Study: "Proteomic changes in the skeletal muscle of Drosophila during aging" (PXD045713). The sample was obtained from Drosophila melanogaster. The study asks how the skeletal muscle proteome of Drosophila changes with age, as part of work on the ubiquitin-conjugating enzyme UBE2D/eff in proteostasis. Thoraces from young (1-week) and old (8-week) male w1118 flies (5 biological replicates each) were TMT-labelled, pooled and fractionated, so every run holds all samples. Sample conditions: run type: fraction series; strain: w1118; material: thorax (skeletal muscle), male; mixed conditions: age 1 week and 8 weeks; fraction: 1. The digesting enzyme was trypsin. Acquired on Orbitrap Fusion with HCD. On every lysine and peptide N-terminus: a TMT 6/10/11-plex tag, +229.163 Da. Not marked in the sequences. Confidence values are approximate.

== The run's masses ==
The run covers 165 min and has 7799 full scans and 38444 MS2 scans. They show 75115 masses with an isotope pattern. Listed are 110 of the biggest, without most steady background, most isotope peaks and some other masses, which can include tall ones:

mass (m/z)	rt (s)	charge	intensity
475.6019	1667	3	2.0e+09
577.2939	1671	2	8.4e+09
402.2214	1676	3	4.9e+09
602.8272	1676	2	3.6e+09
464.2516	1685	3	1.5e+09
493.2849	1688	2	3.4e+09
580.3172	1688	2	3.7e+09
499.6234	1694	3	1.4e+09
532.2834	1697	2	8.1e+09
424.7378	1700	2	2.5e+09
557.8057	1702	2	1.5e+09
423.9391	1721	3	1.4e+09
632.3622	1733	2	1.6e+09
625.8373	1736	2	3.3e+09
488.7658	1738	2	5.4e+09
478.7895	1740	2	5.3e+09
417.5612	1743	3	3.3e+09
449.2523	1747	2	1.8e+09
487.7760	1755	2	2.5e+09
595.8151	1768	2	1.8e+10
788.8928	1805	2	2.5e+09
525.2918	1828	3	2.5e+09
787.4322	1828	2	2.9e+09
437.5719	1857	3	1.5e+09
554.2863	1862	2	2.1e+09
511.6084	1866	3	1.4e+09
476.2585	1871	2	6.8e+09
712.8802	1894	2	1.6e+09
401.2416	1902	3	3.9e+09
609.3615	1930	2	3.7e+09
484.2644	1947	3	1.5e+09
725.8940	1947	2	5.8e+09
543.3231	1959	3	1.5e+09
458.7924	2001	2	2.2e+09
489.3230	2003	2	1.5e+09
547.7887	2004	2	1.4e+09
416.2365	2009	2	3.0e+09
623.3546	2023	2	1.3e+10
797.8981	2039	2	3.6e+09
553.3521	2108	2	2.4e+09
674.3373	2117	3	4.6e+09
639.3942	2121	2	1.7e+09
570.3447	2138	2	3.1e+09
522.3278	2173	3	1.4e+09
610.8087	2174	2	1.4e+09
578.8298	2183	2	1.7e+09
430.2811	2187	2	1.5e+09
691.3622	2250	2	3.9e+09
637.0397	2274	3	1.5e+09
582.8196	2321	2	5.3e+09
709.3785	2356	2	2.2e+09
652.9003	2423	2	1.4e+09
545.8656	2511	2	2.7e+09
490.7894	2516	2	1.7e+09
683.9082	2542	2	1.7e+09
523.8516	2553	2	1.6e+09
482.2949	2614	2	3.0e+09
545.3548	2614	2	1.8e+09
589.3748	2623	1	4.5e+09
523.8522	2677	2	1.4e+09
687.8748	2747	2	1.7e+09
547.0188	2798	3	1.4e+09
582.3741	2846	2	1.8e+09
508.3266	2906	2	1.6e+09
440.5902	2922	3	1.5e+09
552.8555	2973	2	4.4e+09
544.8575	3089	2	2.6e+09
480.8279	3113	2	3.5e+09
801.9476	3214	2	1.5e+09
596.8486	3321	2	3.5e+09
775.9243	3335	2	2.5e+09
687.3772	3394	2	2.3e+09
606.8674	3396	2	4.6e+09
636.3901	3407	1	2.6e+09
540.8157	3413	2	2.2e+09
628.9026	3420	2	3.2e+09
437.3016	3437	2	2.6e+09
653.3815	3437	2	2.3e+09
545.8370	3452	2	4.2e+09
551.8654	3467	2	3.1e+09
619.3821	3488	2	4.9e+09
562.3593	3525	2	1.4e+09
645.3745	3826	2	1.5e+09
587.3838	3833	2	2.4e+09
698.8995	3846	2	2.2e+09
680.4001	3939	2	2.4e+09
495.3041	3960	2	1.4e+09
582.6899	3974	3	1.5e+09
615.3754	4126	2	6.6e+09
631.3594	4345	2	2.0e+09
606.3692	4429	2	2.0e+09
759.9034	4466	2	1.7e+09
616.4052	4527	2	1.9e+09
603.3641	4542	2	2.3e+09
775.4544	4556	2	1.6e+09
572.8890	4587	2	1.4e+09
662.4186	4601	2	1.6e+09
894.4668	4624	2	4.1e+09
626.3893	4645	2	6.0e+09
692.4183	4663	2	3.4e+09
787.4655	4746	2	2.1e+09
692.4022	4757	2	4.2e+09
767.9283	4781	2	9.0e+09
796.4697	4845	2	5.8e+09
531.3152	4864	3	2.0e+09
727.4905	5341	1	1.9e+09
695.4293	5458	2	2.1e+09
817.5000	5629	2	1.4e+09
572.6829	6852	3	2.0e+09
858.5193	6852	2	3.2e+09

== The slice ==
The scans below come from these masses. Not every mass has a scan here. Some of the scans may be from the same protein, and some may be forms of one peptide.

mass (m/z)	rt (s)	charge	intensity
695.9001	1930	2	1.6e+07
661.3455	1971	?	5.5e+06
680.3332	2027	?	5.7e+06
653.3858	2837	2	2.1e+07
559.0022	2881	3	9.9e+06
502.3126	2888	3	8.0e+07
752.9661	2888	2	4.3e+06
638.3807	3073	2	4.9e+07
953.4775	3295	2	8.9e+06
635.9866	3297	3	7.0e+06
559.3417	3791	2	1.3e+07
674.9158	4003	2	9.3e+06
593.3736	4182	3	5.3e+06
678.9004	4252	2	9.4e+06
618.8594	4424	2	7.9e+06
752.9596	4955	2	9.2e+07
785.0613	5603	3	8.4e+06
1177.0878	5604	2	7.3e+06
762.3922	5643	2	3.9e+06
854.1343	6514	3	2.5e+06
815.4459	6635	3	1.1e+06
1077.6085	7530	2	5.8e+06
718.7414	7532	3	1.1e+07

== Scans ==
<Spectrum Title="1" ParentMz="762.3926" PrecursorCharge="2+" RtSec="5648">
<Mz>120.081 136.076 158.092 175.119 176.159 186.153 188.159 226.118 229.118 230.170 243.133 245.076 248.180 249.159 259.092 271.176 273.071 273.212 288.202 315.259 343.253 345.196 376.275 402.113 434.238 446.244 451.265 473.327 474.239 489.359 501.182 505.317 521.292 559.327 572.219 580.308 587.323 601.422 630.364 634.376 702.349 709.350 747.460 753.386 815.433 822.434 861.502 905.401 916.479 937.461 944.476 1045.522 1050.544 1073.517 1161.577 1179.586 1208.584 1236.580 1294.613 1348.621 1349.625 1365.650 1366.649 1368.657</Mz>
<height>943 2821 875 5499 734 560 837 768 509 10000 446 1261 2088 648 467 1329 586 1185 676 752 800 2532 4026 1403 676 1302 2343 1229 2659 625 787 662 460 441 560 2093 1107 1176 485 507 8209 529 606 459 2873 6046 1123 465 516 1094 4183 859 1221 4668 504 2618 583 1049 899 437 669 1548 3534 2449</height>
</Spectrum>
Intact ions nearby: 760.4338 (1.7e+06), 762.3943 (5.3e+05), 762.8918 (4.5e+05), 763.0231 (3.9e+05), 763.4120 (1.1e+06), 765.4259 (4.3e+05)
Possible identities: {"DELDLEEYLR": "99%"}
From: Coiled-coil domain-containing protein 93 (fidipidine, A1ZAC7)
Annotated peaks:
175.12 y1
288.20 y2
451.27 y3
580.31 y4
709.35 y5
822.43 y6
937.46 y7
1050.54 y8
1179.59 y9
345.20 b1
474.24 b2
587.32 b3
702.35 b4
815.43 b5
944.48 b6
1073.52 b7
1236.58 b8
158.09 y1-NH3
271.18 y2-NH3
434.24 y3-NH3
1161.58 y9-H2O
446.24 a2
559.33 a3
916.48 a6
1045.52 a7
1208.58 a8
753.39 parent-H2O++
229.12 int LD
243.13 int EL
259.09 int EE
136.08 immonium Y
230.17 tag ion

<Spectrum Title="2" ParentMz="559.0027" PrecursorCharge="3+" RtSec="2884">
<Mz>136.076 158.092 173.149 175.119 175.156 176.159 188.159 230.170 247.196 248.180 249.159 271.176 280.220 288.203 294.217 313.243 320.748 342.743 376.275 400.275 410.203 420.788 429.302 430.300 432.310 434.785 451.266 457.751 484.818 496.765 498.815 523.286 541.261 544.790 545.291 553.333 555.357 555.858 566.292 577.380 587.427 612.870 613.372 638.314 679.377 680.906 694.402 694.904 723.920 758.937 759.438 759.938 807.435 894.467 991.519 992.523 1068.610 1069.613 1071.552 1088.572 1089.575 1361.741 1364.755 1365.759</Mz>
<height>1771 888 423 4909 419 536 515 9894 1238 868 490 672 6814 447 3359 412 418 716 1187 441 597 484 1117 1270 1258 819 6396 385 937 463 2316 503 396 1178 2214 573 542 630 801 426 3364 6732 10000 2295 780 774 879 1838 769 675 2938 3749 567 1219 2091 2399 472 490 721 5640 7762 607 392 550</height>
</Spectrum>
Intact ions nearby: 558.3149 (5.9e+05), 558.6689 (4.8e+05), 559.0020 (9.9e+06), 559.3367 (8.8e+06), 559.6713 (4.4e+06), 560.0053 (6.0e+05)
Possible identities: {"KPPSQIDYLR": "99%"}
From: MIP21737p (CG5707-RA, D5SHT7)
Annotated peaks:
175.12 y1
288.20 y2
451.27 y3
566.29 y4
679.38 y5
807.44 y6
894.47 y7
991.52 y8
1088.57 y9
544.79 y9++
587.43 b1
294.22 b1++
342.74 b2++
434.79 b4++
498.82 b5++
555.36 b6++
612.87 b7++
694.40 b8++
158.09 y1-NH3
271.18 y2-NH3
1071.55 y9-NH3
410.20 int PPSQ
523.29 int PPSQI
541.26 int PSQID
638.31 int PPSQID
136.08 immonium Y
230.17 tag ion
555.86 b6++ isotope
613.37 b7++ isotope
992.52 y8 isotope

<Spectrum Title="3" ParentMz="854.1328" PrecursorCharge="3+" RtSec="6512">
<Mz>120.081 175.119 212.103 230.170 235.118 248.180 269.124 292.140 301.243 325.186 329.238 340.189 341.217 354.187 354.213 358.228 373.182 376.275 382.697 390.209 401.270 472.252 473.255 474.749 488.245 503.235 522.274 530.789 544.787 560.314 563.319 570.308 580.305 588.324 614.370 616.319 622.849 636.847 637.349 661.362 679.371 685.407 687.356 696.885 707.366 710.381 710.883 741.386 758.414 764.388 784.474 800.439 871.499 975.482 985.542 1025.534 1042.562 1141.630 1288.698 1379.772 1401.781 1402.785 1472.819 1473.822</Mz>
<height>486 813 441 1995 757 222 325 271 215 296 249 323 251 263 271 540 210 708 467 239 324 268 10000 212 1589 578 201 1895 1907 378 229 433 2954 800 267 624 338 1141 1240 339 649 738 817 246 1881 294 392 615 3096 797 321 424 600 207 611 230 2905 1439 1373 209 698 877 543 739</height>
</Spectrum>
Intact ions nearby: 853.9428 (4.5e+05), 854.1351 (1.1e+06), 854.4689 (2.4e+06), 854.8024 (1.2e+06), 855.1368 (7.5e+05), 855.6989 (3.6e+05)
Possible identities: {"QDPHGPNIALFVGNLPTGLSQR": "99%"}
From: Diacylglycerol kinase (Dmel\CG31140, A0A0B4KHZ4)
Annotated peaks:
175.12 y1
390.21 y3
560.31 y5
661.36 y6
758.41 y7
871.50 y8
985.54 y9
1042.56 y10
1141.63 y11
1288.70 y12
1401.78 y13
1472.82 y14
358.23 b1
473.26 b2
570.31 b3
707.37 b4
354.19 b4++
764.39 b5
382.70 b5++
975.48 b7
488.25 b7++
544.79 b8++
580.31 b9++
636.85 b10++
710.38 b11++
373.18 y3-NH3
741.39 y7-NH3
1025.53 y10-NH3
679.37 a4
212.10 int PN
235.12 int PH
269.12 int GPN
292.14 int PHG
325.19 int PNI
503.24 int PHGPN
616.32 int PHGPNI
120.08 immonium F
230.17 tag ion
637.35 b10++ isotope
710.88 b11++ isotope
1402.79 y13 isotope
1473.82 y14 isotope

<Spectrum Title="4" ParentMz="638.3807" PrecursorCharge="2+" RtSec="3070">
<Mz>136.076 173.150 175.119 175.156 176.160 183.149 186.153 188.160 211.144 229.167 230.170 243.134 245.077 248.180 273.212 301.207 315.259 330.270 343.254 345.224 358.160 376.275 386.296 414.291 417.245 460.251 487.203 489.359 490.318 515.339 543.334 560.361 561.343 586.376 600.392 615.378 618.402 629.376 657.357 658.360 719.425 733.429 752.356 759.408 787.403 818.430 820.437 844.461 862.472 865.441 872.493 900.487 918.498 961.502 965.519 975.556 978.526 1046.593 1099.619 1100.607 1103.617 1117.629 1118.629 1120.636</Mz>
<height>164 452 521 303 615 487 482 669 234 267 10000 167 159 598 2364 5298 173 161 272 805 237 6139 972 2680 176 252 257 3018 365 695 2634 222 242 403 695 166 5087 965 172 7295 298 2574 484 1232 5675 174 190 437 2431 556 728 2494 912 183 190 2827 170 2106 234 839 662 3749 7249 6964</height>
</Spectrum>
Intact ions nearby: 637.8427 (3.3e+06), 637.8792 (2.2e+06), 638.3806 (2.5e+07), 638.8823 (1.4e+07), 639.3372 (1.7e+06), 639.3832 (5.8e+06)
Possible identities: {"ALEDEIK": "99%"}
From: Karst, isoform E (kst, A8JNJ6)
Annotated peaks:
376.28 y1
489.36 y2
618.40 y3
733.43 y4
862.47 y5
975.56 y6
301.21 b1
414.29 b2
543.33 b3
658.36 b4
787.40 b5
900.49 b6
600.39 y3-H2O
844.46 y5-H2O
273.21 a1
386.30 a2
515.34 a3
759.41 a5
872.49 a6
629.38 parent-H2O++
243.13 int LE
245.08 int ED
358.16 int LED
487.20 int LEDE
230.17 tag ion

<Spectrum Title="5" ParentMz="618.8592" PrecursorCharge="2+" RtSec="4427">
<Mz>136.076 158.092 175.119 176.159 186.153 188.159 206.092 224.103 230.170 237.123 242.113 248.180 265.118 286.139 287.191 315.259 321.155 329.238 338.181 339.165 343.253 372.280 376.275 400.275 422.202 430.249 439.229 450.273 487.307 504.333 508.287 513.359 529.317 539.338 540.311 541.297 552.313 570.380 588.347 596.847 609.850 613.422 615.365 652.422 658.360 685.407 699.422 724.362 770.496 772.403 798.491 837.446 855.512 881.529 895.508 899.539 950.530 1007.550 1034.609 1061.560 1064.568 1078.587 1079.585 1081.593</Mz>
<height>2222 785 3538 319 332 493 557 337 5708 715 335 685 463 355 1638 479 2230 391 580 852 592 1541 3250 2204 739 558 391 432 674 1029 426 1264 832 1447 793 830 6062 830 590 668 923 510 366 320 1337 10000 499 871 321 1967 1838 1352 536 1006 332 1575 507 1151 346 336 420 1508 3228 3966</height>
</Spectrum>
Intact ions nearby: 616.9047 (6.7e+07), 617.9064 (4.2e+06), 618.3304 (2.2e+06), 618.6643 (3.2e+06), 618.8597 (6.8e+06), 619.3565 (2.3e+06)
Possible identities: {"GILGDITYR": "99%"}
From: SD04942p (ca, Q8T9D9)
Annotated peaks:
175.12 y1
338.18 y2
439.23 y3
552.31 y4
724.36 y6
837.45 y7
950.53 y8
287.19 b1
400.28 b2
513.36 b3
570.38 b4
685.41 b5
798.49 b6
899.54 b7
158.09 y1-NH3
321.16 y2-NH3
422.20 y3-NH3
881.53 b7-H2O
372.28 a2
770.50 a6
609.85 parent-H2O++
237.12 int TY-CO
265.12 int TY
286.14 int LGD
136.08 immonium Y
230.17 tag ion

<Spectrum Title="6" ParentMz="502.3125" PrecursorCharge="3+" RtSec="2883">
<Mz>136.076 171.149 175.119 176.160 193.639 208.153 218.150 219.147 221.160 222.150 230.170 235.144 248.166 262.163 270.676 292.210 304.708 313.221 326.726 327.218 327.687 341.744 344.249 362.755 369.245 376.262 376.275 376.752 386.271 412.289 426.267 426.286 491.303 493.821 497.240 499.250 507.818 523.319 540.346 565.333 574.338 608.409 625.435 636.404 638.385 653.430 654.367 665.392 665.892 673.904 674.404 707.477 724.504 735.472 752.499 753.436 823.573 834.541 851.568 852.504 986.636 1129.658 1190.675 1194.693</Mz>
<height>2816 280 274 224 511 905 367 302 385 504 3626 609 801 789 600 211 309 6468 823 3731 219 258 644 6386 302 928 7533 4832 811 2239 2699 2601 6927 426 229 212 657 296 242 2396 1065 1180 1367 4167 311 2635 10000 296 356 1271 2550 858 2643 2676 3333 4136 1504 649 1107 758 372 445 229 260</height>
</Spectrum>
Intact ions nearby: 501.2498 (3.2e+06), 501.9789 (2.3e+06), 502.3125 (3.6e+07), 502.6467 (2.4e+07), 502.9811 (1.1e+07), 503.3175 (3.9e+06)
Possible identities: {"RGPLVVYDK": "99%"}
From: Large ribosomal subunit protein uL4 (RpL4, P09180)
Annotated peaks:
376.28 y1
491.30 y2
654.37 y3
327.69 y3++
753.44 y4
852.50 y5
386.27 b1
193.64 b1++
222.15 b2++
540.35 b3
270.68 b3++
653.43 b4
327.22 b4++
752.50 b5
376.75 b5++
851.57 b6
426.29 b6++
507.82 b7++
1129.66 b8
565.33 b8++
426.27 b2-NH3
523.32 b3-NH3
262.16 b3-NH3++
636.40 b4-NH3
735.47 b5-NH3
834.54 b6-NH3
625.44 a4
724.50 a5
823.57 a6
136.08 immonium Y
230.17 tag ion

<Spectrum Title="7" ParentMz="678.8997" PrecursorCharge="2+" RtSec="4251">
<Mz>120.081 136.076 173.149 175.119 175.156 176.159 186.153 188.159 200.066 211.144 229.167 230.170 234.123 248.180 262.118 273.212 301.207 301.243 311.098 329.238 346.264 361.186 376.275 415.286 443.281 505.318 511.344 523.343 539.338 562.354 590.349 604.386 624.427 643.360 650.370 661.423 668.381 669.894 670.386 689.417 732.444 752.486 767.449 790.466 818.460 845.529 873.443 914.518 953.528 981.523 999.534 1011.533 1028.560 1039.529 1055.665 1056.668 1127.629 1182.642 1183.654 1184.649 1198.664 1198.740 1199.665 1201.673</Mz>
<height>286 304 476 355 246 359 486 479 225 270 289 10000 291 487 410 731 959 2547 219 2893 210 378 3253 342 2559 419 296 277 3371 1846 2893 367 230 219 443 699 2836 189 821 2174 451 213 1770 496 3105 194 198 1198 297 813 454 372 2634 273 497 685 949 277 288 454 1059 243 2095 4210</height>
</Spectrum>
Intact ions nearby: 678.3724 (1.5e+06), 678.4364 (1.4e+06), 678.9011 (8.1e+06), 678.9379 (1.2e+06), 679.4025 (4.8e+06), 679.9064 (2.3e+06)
Possible identities: {"VNFVEYK": "99%"}
From: RE36938p (Dmel\CG3734, Q8SXS7)
Annotated peaks:
376.28 y1
539.34 y2
668.38 y3
767.45 y4
914.52 y5
1028.56 y6
329.24 b1
443.28 b2
590.35 b3
689.42 b4
818.46 b5
981.52 b6
650.37 y3-H2O
1011.53 y6-NH3
301.24 a1
415.29 a2
562.35 a3
661.42 a4
790.47 a5
953.53 a6
669.89 parent-H2O++
670.39 parent-NH3++
234.12 int NF-CO
262.12 int NF
361.19 int NFV
120.08 immonium F
136.08 immonium Y
230.17 tag ion

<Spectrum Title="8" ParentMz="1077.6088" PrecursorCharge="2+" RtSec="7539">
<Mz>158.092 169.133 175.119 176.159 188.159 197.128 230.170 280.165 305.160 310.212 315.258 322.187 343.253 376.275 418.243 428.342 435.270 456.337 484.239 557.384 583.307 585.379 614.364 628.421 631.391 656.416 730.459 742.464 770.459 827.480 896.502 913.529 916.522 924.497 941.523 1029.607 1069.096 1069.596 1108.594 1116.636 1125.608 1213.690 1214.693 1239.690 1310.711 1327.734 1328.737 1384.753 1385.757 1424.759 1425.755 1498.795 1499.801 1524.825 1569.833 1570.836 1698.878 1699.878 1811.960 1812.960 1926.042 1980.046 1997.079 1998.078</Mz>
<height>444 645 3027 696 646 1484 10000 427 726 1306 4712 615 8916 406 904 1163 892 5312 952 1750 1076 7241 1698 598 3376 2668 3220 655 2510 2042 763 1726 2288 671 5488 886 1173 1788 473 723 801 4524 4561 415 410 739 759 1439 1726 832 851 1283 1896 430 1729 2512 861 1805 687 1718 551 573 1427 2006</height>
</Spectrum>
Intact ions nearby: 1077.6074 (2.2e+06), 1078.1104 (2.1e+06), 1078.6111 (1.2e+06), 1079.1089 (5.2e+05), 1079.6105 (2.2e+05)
Possible identities: {"LLEANGNPSIGEVPVLFR": "99%"}
From: Evolutionarily conserved signaling intermediate in Toll pathway, mitochondrial (ECSIT, Q9U6M0)
Annotated peaks:
175.12 y1
322.19 y2
435.27 y3
631.39 y5
730.46 y6
916.52 y8
1029.61 y9
1116.64 y10
1213.69 y11
1327.73 y12
1384.75 y13
1498.80 y14
1569.83 y15
1698.88 y16
1811.96 y17
343.25 b1
456.34 b2
585.38 b3
656.42 b4
770.46 b5
827.48 b6
941.52 b7
1125.61 b9
1424.76 b12
158.09 y1-NH3
305.16 y2-NH3
418.24 y3-NH3
614.36 y5-NH3
1310.71 y12-NH3
924.50 b7-NH3
315.26 a1
428.34 a2
557.38 a3
628.42 a4
742.46 a5
913.53 a7
1069.10 parent-NH3++
169.13 int VP-CO
197.13 int VP
310.21 int PVL
484.24 int PSIGE
583.31 int PSIGEV
230.17 tag ion
1069.60 parent-NH3++ isotope
1214.69 y11 isotope
1328.74 y12 isotope
1385.76 y13 isotope
1425.76 b12 isotope
1499.80 y14 isotope
1570.84 y15 isotope

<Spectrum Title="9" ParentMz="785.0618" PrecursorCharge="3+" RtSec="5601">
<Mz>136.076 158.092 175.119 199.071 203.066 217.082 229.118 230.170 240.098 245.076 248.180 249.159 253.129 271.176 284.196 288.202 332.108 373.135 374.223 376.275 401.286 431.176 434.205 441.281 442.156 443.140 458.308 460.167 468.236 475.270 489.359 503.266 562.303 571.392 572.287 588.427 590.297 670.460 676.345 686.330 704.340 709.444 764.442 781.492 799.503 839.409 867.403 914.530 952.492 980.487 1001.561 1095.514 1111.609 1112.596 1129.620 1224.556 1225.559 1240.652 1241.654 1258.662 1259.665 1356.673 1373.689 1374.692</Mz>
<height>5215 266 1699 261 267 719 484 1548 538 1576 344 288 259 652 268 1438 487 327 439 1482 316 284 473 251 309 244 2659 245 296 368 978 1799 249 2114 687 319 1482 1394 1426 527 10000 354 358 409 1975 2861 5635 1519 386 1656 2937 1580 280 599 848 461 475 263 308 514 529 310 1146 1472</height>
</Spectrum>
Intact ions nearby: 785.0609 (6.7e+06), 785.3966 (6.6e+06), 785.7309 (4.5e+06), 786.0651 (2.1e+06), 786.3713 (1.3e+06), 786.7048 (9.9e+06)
Possible identities: {"GSESNYIDEQSDEVIGILR": "99%"}
From: MIP21737p (CG5707-RA, D5SHT7)
Annotated peaks:
175.12 y1
288.20 y2
401.29 y3
458.31 y4
571.39 y5
670.46 y6
799.50 y7
914.53 y8
1001.56 y9
1129.62 y10
1258.66 y11
1373.69 y12
374.22 b2
503.27 b3
590.30 b4
704.34 b5
867.40 b6
980.49 b7
1095.51 b8
1224.56 b9
158.09 y1-NH3
271.18 y2-NH3
441.28 y4-NH3
781.49 y7-H2O
1111.61 y10-H2O
1112.60 y10-NH3
1240.65 y11-H2O
1356.67 y12-NH3
572.29 b4-H2O
686.33 b5-H2O
475.27 a3
562.30 a4
676.35 a5
839.41 a6
952.49 a7
199.07 int SE-H2O
203.07 int SD
217.08 int SE
229.12 int ID
245.08 int DE
284.20 int IGI
332.11 int SDE
373.14 int DEQ
431.18 int SDEV
460.17 int DEQS
136.08 immonium Y
230.17 tag ion
1225.56 b9 isotope
1241.65 y11-H2O isotope
1259.67 y11 isotope
1374.69 y12 isotope

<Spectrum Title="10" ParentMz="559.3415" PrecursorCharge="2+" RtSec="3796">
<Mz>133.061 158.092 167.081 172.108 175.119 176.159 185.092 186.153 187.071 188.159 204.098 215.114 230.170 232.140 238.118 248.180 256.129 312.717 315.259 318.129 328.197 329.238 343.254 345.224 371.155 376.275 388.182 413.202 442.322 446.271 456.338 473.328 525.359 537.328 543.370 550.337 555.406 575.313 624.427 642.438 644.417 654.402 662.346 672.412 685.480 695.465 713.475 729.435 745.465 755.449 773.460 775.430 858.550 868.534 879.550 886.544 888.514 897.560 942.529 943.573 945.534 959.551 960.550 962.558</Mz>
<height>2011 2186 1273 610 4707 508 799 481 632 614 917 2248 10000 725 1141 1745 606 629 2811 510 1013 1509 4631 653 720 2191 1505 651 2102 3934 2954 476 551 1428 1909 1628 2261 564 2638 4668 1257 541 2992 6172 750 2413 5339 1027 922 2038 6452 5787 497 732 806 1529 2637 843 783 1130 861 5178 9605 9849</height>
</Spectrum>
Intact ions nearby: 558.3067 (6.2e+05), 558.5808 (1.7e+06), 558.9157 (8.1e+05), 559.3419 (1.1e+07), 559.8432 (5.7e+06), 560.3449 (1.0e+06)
Possible identities: {"LLSETLGR": "99%"}
From: Cleavage and polyadenylation specificity factor subunit 5 (Cpsf5, Q0E8G6)
Annotated peaks:
175.12 y1
232.14 y2
345.22 y3
446.27 y4
575.31 y5
662.35 y6
775.43 y7
343.25 b1
456.34 b2
543.37 b3
672.41 b4
773.46 b5
886.54 b6
943.57 b7
158.09 y1-NH3
215.11 y2-NH3
328.20 y3-NH3
525.36 b3-H2O
654.40 b4-H2O
755.45 b5-H2O
868.53 b6-H2O
315.26 a1
644.42 a4
745.47 a5
858.55 a6
550.34 parent-H2O++
318.13 int SET
230.17 tag ion

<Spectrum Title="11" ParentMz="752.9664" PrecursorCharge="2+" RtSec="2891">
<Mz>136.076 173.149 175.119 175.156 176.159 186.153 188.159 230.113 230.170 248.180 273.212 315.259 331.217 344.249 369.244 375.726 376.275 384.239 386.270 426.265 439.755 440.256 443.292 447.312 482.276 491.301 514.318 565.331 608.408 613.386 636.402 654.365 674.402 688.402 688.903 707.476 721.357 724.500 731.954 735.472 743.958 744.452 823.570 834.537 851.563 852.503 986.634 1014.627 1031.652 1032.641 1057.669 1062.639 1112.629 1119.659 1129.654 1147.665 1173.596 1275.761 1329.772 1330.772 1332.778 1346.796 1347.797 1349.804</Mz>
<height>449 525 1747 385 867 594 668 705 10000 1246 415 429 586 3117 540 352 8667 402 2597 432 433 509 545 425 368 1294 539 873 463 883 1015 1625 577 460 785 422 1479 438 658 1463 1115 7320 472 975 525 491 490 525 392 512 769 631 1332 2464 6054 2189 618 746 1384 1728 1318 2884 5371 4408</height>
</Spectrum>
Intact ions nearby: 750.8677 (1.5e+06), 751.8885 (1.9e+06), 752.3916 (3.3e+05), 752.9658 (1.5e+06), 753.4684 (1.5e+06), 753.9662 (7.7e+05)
The same neutral mass as scan 6, in a different charge state and at about the same time. The peaks in common include scan 6's b1, b6, b8, b8++, y1, y2, y3 and y5.
Possible identities: {"RGPLVVYDK": "99%"}
From: Large ribosomal subunit protein uL4 (RpL4, P09180)
Annotated peaks:
376.28 y1
491.30 y2
654.37 y3
852.50 y5
1062.64 y7
1119.66 y8
386.27 b1
443.29 b2
851.56 b6
1014.63 b7
1129.65 b8
565.33 b8++
426.27 b2-NH3
636.40 b4-NH3
735.47 b5-NH3
834.54 b6-NH3
1112.63 b8-NH3
823.57 a6
986.63 a7
743.96 parent-H2O++
744.45 parent-NH3++
136.08 immonium Y
230.17 tag ion

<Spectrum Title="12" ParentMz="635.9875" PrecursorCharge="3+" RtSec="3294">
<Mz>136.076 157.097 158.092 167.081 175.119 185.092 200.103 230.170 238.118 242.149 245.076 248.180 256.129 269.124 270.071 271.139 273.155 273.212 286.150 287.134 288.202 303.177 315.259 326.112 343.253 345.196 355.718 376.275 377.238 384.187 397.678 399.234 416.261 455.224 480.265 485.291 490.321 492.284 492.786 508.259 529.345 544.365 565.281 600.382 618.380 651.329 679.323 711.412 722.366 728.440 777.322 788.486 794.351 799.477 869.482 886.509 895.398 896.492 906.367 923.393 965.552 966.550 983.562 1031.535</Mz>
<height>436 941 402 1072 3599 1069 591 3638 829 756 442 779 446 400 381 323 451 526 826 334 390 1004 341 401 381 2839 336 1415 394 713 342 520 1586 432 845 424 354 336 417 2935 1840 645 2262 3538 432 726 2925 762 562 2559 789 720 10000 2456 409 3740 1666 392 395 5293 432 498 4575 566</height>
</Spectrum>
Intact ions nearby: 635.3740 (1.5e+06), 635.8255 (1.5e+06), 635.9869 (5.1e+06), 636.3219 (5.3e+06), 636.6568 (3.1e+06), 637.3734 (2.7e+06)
Possible identities: {"DYGNDEPSAQALLQR": "99%"}
From: Karst, isoform E (kst, A8JNJ6)
Annotated peaks:
175.12 y1
303.18 y2
416.26 y3
529.35 y4
600.38 y5
728.44 y6
799.48 y7
886.51 y8
983.56 y9
492.28 y9++
345.20 b1
508.26 b2
565.28 b3
679.32 b4
794.35 b5
923.39 b6
158.09 y1-NH3
286.15 y2-NH3
399.23 y3-NH3
711.41 y6-NH3
869.48 y8-NH3
965.55 y9-H2O
777.32 b5-NH3
906.37 b6-NH3
480.27 a2
651.33 a4
895.40 a6
157.10 int PS-CO
167.08 int PS-H2O
185.09 int PS
200.10 int AQ
238.12 int PSA-H2O
242.15 int LQ
245.08 int DE
256.13 int PSA
269.12 int SAQ-H2O
271.14 int AQA
287.13 int SAQ
384.19 int PSAQ
455.22 int PSAQA
136.08 immonium Y
230.17 tag ion
492.79 y9++ isotope
966.55 y9-H2O isotope

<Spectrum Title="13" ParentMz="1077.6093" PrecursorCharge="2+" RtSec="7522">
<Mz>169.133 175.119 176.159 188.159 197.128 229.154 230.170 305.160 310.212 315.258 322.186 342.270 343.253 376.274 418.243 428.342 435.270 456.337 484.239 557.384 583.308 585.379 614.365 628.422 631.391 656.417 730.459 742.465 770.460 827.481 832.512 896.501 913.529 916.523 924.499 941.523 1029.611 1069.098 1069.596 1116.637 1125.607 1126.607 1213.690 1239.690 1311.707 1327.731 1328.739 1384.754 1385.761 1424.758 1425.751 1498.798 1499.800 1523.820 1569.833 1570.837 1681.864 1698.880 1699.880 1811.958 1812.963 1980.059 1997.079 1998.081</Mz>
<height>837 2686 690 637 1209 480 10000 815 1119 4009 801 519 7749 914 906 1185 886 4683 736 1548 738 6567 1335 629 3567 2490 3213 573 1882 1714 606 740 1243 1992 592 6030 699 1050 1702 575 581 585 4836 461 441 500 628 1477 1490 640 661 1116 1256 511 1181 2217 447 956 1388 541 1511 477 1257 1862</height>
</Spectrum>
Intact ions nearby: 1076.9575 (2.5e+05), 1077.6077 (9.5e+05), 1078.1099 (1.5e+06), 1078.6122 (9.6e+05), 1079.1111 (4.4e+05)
Same precursor as scan 8 and at about the same time. The peaks in common include that scan's y10, y11, y12, y13, y14, y15, y16 and y17.
Possible identities: {"LLEANGNPSIGEVPVLFR": "99%"}
From: Evolutionarily conserved signaling intermediate in Toll pathway, mitochondrial (ECSIT, Q9U6M0)
Annotated peaks:
175.12 y1
322.19 y2
435.27 y3
631.39 y5
730.46 y6
916.52 y8
1029.61 y9
1116.64 y10
1213.69 y11
1327.73 y12
1384.75 y13
1498.80 y14
1569.83 y15
1698.88 y16
1811.96 y17
343.25 b1
456.34 b2
585.38 b3
656.42 b4
770.46 b5
827.48 b6
941.52 b7
1125.61 b9
1424.76 b12
1523.82 b13
305.16 y2-NH3
418.24 y3-NH3
614.37 y5-NH3
1681.86 y16-NH3
924.50 b7-NH3
315.26 a1
428.34 a2
557.38 a3
628.42 a4
742.47 a5
913.53 a7
1069.10 parent-NH3++
169.13 int VP-CO
197.13 int VP
310.21 int PVL
484.24 int PSIGE
583.31 int PSIGEV
230.17 tag ion
1069.60 parent-NH3++ isotope
1126.61 b9 isotope
1328.74 y12 isotope
1385.76 y13 isotope
1425.75 b12 isotope
1499.80 y14 isotope
1570.84 y15 isotope
1699.88 y16 isotope

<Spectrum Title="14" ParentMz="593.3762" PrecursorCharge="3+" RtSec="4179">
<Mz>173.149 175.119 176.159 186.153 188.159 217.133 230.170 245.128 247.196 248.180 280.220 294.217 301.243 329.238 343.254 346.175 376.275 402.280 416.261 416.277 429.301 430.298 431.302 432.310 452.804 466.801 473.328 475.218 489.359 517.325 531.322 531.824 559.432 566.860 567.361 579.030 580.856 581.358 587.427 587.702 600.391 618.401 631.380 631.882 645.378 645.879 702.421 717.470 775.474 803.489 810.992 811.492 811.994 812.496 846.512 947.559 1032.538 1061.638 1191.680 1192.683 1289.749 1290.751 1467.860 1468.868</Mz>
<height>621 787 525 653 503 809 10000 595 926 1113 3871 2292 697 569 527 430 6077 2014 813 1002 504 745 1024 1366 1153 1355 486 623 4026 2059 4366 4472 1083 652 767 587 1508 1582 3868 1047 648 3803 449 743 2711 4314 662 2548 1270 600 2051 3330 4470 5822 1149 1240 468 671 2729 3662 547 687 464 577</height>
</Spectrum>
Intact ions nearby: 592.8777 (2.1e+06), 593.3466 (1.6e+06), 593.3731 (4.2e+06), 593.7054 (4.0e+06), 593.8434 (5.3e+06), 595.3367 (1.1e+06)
Possible identities: {"KPFTEVEIK": "90%"}
From: Calcium-binding protein E63-1 (Eip63F-1, P48593)
Annotated peaks:
376.28 y1
489.36 y2
618.40 y3
717.47 y4
846.51 y5
947.56 y6
1191.68 y8
587.43 b1
294.22 b1++
416.28 b3++
466.80 b4++
1061.64 b5
531.32 b5++
580.86 b6++
1289.75 b7
645.38 b7++
600.39 y3-H2O
559.43 a1
346.18 int PFT
475.22 int PFTE
230.17 tag ion
531.82 b5++ isotope
581.36 b6++ isotope
1192.68 y8 isotope
1290.75 b7 isotope

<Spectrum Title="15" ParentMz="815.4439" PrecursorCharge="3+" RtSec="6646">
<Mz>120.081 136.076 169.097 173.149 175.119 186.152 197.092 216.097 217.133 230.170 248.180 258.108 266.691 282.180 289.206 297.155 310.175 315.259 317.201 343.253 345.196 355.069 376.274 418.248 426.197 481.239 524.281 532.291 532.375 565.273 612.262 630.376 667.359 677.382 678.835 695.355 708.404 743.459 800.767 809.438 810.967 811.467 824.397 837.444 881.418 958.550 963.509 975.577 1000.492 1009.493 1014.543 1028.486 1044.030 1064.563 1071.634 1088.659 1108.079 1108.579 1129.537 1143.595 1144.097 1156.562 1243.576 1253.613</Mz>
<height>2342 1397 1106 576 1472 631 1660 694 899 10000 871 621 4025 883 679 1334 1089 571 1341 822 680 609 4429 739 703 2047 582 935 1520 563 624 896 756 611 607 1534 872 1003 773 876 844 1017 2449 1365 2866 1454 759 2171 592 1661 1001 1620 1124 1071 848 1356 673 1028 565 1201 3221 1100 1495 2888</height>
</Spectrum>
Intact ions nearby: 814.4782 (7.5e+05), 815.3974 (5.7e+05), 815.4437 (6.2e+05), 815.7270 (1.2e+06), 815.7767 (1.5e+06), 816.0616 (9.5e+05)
Possible identities: {"STGGYEGFTNLLSQIDRK": "99%"}
From: carbonic anhydrase (CAH2, Q9VTU8)
Annotated peaks:
376.27 y1
532.38 y2
266.69 y2++
975.58 y6
1088.66 y7
810.97 y12++
1064.56 y17++
317.20 b1
418.25 b2
532.29 b4
695.36 b5
824.40 b6
881.42 b7
1028.49 b8
1129.54 b9
1243.58 b10
630.38 y3-NH3
743.46 y4-NH3
958.55 y6-NH3
1071.63 y7-NH3
289.21 a1
667.36 a5
1000.49 a8
809.44 parent-H2O+++
216.10 int TN
120.08 immonium F
136.08 immonium Y
230.17 tag ion
811.47 y12++ isotope

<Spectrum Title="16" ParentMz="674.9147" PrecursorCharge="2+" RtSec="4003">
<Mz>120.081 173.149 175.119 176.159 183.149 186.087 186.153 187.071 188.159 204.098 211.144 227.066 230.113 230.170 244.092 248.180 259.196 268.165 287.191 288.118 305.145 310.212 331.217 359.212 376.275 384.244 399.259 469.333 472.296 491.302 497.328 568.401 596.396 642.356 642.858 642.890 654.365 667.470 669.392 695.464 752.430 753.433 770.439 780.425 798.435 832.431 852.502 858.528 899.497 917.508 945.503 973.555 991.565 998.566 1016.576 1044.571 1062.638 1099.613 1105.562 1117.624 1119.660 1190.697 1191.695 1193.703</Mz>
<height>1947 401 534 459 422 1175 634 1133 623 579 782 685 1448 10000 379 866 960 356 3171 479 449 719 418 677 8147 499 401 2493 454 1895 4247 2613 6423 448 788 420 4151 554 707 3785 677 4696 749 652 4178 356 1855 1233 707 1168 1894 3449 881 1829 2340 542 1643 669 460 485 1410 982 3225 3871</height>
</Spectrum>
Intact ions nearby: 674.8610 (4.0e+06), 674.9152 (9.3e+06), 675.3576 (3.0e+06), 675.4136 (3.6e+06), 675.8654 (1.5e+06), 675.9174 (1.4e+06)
Compared with scan 6, the neutral mass is about 156.10 Da lighter. Recurring here: that scan's y1, y2, y3, y4 and y5. Moved by the same mass: that scan's b3 to 384.24 (b2 here), b4 to 497.33 (b3 here), b5 to 596.40 (b4 here), b6 to 695.46 (b5 here), b8 to 973.56 (b7 here).
Possible identities: {"GPLVVYDK": "99%"}
From: Large ribosomal subunit protein uL4 (RpL4, P09180)
Annotated peaks:
376.28 y1
491.30 y2
654.37 y3
753.43 y4
852.50 y5
1062.64 y7
287.19 b1
384.24 b2
497.33 b3
596.40 b4
695.46 b5
858.53 b6
973.56 b7
259.20 a1
469.33 a3
568.40 a4
667.47 a5
183.15 int PL-CO
211.14 int PL
310.21 int PLV
230.17 tag ion

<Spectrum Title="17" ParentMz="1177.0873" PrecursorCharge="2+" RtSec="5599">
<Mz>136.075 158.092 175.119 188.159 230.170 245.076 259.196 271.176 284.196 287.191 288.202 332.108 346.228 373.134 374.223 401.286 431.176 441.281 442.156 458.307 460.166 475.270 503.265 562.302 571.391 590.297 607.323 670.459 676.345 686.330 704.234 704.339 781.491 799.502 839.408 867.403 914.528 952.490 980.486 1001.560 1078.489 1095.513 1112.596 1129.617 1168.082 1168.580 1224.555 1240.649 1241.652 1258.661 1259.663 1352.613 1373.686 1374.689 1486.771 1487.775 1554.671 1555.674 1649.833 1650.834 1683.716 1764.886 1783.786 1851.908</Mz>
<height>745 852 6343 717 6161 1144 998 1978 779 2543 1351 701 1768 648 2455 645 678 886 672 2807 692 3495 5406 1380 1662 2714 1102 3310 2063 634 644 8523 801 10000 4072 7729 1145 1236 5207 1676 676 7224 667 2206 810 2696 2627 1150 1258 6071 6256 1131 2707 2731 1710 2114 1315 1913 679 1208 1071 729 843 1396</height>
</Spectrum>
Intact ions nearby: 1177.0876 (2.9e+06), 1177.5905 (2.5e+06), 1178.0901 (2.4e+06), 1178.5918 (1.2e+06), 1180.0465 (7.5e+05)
The same neutral mass as scan 9, at another charge and at about the same time. Shared peaks include scan 9's y5, y6, y7, y8, y9, y10, y11 and y12.
Possible identities: {"GSESNYIDEQSDEVIGILR": "99%"}
From: MIP21737p (CG5707-RA, D5SHT7)
Annotated peaks:
175.12 y1
288.20 y2
401.29 y3
458.31 y4
571.39 y5
670.46 y6
799.50 y7
914.53 y8
1001.56 y9
1129.62 y10
1258.66 y11
1373.69 y12
1486.77 y13
1649.83 y14
287.19 b1
374.22 b2
503.27 b3
590.30 b4
704.34 b5
867.40 b6
980.49 b7
1095.51 b8
1224.56 b9
1352.61 b10
1554.67 b12
1683.72 b13
158.09 y1-NH3
271.18 y2-NH3
441.28 y4-NH3
781.49 y7-H2O
1112.60 y10-NH3
1240.65 y11-H2O
686.33 b5-H2O
1078.49 b8-NH3
259.20 a1
346.23 a2
475.27 a3
562.30 a4
676.35 a5
839.41 a6
952.49 a7
1168.08 parent-H2O++
1168.58 parent-NH3++
245.08 int DE
284.20 int IGI
332.11 int SDE
373.13 int DEQ
431.18 int SDEV
460.17 int DEQS
136.08 immonium Y
230.17 tag ion
1241.65 y11-H2O isotope
1259.66 y11 isotope
1374.69 y12 isotope
1487.78 y13 isotope
1555.67 b12 isotope
1650.83 y14 isotope

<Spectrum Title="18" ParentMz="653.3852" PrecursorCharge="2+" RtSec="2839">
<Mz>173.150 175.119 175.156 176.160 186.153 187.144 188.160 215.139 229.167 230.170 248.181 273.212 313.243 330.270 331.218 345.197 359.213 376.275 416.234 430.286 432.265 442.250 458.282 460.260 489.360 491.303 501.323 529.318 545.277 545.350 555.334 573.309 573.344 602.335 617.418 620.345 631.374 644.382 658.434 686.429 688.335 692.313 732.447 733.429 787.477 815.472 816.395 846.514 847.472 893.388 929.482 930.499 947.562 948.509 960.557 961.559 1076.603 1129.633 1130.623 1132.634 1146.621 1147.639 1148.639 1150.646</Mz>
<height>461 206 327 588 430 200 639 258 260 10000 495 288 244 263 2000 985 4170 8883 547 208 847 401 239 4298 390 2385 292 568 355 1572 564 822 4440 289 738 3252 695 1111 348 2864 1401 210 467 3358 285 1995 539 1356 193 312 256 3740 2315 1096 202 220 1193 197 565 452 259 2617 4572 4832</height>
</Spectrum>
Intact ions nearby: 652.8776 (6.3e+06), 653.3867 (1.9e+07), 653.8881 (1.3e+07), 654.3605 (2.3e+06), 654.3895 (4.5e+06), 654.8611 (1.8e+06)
Possible identities: {"ETIIEDK": "99%"}
From: Diacylglycerol kinase (Dmel\CG31140, A0A0B4KHZ4)
Annotated peaks:
376.28 y1
491.30 y2
620.35 y3
733.43 y4
846.51 y5
947.56 y6
359.21 b1
460.26 b2
573.34 b3
686.43 b4
815.47 b5
930.50 b6
602.34 y3-H2O
442.25 b2-H2O
555.33 b3-H2O
331.22 a1
432.27 a2
545.35 a3
658.43 a4
787.48 a5
644.38 parent-H2O++
187.14 int TI-CO
215.14 int TI
230.17 tag ion

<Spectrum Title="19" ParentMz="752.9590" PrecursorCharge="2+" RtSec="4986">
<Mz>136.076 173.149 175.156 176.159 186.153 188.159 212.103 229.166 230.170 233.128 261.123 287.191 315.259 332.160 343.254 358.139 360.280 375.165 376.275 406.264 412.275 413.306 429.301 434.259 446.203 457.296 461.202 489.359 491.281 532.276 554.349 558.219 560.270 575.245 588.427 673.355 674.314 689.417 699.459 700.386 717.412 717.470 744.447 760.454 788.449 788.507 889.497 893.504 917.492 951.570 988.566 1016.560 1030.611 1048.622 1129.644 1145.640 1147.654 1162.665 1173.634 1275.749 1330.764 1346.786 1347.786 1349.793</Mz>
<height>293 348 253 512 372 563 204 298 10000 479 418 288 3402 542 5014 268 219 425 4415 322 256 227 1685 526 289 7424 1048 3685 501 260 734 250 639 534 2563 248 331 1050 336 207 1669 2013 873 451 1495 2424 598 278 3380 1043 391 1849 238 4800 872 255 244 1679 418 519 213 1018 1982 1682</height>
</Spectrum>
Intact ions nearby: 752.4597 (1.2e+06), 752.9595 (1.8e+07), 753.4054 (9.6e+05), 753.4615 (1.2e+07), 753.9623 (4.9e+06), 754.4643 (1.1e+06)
Possible identities: {"LNPYAEVLK": "99%"}
From: Large ribosomal subunit protein uL4 (RpL4, P09180)
Annotated peaks:
376.28 y1
489.36 y2
588.43 y3
717.47 y4
788.51 y5
951.57 y6
1048.62 y7
1162.67 y8
343.25 b1
457.30 b2
554.35 b3
717.41 b4
788.45 b5
917.49 b6
1016.56 b7
1129.64 b8
699.46 y4-H2O
1030.61 y7-H2O
1145.64 y8-NH3
700.39 b4-NH3
315.26 a1
429.30 a2
689.42 a4
760.45 a5
889.50 a6
988.57 a7
744.45 parent-NH3++
212.10 int NP
233.13 int PY-CO
261.12 int PY
332.16 int PYA
375.17 int NPY
446.20 int NPYA
461.20 int PYAE
560.27 int PYAEV
673.36 int PYAEVL
136.08 immonium Y
230.17 tag ion

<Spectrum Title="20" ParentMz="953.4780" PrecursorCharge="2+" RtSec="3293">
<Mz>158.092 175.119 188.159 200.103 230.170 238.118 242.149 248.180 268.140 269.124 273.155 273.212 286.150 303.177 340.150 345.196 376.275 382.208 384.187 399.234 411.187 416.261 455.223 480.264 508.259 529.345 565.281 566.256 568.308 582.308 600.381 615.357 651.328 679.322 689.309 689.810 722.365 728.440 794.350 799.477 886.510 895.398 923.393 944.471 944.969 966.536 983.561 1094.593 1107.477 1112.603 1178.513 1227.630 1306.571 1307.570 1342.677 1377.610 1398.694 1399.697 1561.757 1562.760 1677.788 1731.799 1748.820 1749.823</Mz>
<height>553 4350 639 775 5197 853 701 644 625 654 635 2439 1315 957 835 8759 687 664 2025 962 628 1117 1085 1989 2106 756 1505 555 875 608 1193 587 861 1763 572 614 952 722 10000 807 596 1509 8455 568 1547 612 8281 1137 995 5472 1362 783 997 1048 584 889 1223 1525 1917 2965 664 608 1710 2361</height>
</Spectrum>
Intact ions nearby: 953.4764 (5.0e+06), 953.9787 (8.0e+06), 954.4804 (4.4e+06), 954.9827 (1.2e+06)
The same neutral mass as scan 12, in a different charge state and at about the same time. The peaks in common include scan 12's y2, y3, y4, y5, y6, y7, y8 and y9.
Possible identities: {"DYGNDEPSAQALLQR": "99%"}
From: Karst, isoform E (kst, A8JNJ6)
Annotated peaks:
175.12 y1
303.18 y2
416.26 y3
529.35 y4
600.38 y5
728.44 y6
799.48 y7
886.51 y8
983.56 y9
1112.60 y10
1227.63 y11
1398.69 y13
1561.76 y14
345.20 b1
508.26 b2
565.28 b3
679.32 b4
794.35 b5
923.39 b6
1107.48 b8
1178.51 b9
1306.57 b10
1377.61 b11
158.09 y1-NH3
286.15 y2-NH3
399.23 y3-NH3
966.54 y9-NH3
1094.59 y10-H2O
480.26 a2
651.33 a4
895.40 a6
944.47 parent-H2O++
944.97 parent-NH3++
200.10 int AQ
242.15 int LQ
384.19 int PSAQ
455.22 int PSAQA
568.31 int PSAQAL
230.17 tag ion
1307.57 b10 isotope
1399.70 y13 isotope
1562.76 y14 isotope

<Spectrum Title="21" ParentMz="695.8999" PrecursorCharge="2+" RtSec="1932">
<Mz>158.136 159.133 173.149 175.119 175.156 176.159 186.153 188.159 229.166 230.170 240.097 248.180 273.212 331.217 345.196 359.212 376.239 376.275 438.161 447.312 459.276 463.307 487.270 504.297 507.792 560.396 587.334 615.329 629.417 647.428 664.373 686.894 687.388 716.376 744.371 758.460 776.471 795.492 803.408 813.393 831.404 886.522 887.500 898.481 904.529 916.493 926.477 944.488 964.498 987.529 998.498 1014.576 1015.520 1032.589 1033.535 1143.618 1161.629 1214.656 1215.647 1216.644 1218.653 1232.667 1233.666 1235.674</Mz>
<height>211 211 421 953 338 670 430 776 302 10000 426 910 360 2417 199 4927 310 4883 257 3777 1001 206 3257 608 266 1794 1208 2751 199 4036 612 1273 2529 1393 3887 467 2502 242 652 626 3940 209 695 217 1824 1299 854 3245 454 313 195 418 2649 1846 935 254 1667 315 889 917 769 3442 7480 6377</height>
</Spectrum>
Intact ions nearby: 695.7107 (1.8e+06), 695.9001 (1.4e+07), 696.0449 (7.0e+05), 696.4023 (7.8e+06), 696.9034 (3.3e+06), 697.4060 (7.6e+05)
Possible identities: {"EQQESLAK": "99%"}
From: Uncharacterized protein, isoform D (Dmel\CG10874, M9PB06)
Annotated peaks:
376.28 y1
447.31 y2
560.40 y3
647.43 y4
776.47 y5
904.53 y6
1032.59 y7
359.21 b1
487.27 b2
615.33 b3
744.37 b4
831.40 b5
944.49 b6
1015.52 b7
629.42 y4-H2O
758.46 y5-H2O
886.52 y6-H2O
887.50 y6-NH3
1014.58 y7-H2O
507.79 y7-H2O++
813.39 b5-H2O
926.48 b6-H2O
998.50 b7-NH3
331.22 a1
459.28 a2
587.33 a3
716.38 a4
803.41 a5
916.49 a6
987.53 a7
686.89 parent-H2O++
687.39 parent-NH3++
230.17 tag ion

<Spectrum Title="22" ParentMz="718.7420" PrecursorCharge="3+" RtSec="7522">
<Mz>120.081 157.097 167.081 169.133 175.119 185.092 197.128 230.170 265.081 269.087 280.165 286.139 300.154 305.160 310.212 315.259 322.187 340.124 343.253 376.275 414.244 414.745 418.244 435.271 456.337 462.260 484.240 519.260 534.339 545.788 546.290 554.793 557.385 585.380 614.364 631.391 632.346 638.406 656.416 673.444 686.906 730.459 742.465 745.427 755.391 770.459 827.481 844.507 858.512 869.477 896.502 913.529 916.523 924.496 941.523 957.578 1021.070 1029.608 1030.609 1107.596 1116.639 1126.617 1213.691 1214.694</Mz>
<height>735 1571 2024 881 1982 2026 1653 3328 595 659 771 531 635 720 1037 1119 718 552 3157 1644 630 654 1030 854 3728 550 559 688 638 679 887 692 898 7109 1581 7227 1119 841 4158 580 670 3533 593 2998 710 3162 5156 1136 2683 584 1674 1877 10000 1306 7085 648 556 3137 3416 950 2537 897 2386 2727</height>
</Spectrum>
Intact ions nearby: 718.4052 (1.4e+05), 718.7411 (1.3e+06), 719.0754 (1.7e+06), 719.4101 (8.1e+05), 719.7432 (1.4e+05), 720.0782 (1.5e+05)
Same neutral mass as scan 13, in a different charge state and at about the same time. Shared peaks include that scan's y2, y3, y5, y6, y8, y9, y10 and y11.
Possible identities: {"LLEANGNPSIGEVPVLFR": "99%"}
From: Evolutionarily conserved signaling intermediate in Toll pathway, mitochondrial (ECSIT, Q9U6M0)
Annotated peaks:
175.12 y1
322.19 y2
435.27 y3
534.34 y4
631.39 y5
730.46 y6
916.52 y8
1029.61 y9
1116.64 y10
1213.69 y11
343.25 b1
456.34 b2
585.38 b3
656.42 b4
770.46 b5
827.48 b6
941.52 b7
305.16 y2-NH3
418.24 y3-NH3
614.36 y5-NH3
638.41 b4-H2O
924.50 b7-NH3
1107.60 b9-H2O
315.26 a1
557.39 a3
742.47 a5
913.53 a7
157.10 int PS-CO
167.08 int PS-H2O
169.13 int VP-CO
185.09 int PS
197.13 int VP
286.14 int GEV
300.15 int IGE
310.21 int PVL
484.24 int PSIGE
120.08 immonium F
230.17 tag ion
1030.61 y9 isotope
1214.69 y11 isotope

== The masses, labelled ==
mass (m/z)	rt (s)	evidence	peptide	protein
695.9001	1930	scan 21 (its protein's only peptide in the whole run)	EQQESLAK	Uncharacterized protein, isoform D (M9PB06) (rests on one peptide)
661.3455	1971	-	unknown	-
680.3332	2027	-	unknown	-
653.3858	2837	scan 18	ETIIEDK	Diacylglycerol kinase (A0A0B4KHZ4)
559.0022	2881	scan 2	KPPSQIDYLR	MIP21737p (D5SHT7)
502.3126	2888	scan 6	RGPLVVYDK	RpL4
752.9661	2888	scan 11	RGPLVVYDK	RpL4
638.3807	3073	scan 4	ALEDEIK	kst
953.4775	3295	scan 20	DYGNDEPSAQALLQR	kst
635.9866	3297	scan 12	DYGNDEPSAQALLQR	kst
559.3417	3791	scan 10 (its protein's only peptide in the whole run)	LLSETLGR	Cpsf5 (rests on one peptide)
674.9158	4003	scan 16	GPLVVYDK	RpL4
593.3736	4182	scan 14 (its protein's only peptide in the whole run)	KPFTEVEIK	Eip63F-1 (rests on one peptide)
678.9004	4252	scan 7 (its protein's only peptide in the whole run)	VNFVEYK	RE36938p (Q8SXS7) (rests on one peptide)
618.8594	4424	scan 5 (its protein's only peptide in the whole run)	GILGDITYR	SD04942p (Q8T9D9) (rests on one peptide)
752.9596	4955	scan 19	LNPYAEVLK	RpL4
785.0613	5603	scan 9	GSESNYIDEQSDEVIGILR	MIP21737p (D5SHT7)
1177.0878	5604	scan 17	GSESNYIDEQSDEVIGILR	MIP21737p (D5SHT7)
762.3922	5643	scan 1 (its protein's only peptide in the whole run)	DELDLEEYLR	fidipidine (rests on one peptide)
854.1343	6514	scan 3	QDPHGPNIALFVGNLPTGLSQR	Diacylglycerol kinase (A0A0B4KHZ4)
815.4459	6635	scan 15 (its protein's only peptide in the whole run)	STGGYEGFTNLLSQIDRK	CAH2 (rests on one peptide)
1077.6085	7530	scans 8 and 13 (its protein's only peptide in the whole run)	LLEANGNPSIGEVPVLFR	ECSIT (rests on one peptide)
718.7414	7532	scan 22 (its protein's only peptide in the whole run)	LLEANGNPSIGEVPVLFR	ECSIT (rests on one peptide)

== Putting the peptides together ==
- Scans 2, 9 and 17: 2 peptides of MIP21737p (CG5707-RA, D5SHT7). These scans cover residues 153-162 and 264-282 of its 361 residues.
- Scans 3 and 18: 2 peptides of Diacylglycerol kinase (Dmel\CG31140, A0A0B4KHZ4). These scans cover residues 1023-1044 and 1092-1098 of its 1571 residues.
- Scans 4, 12 and 20: 2 peptides of Karst, isoform E (kst, A8JNJ6). These scans cover residues 700-706 and 789-803 of its 4337 residues.
- Scans 6, 11, 16 and 19: 3 peptides of Large ribosomal subunit protein uL4 (RpL4, P09180). These scans cover residues 208-216 and 331-339 of its 401 residues.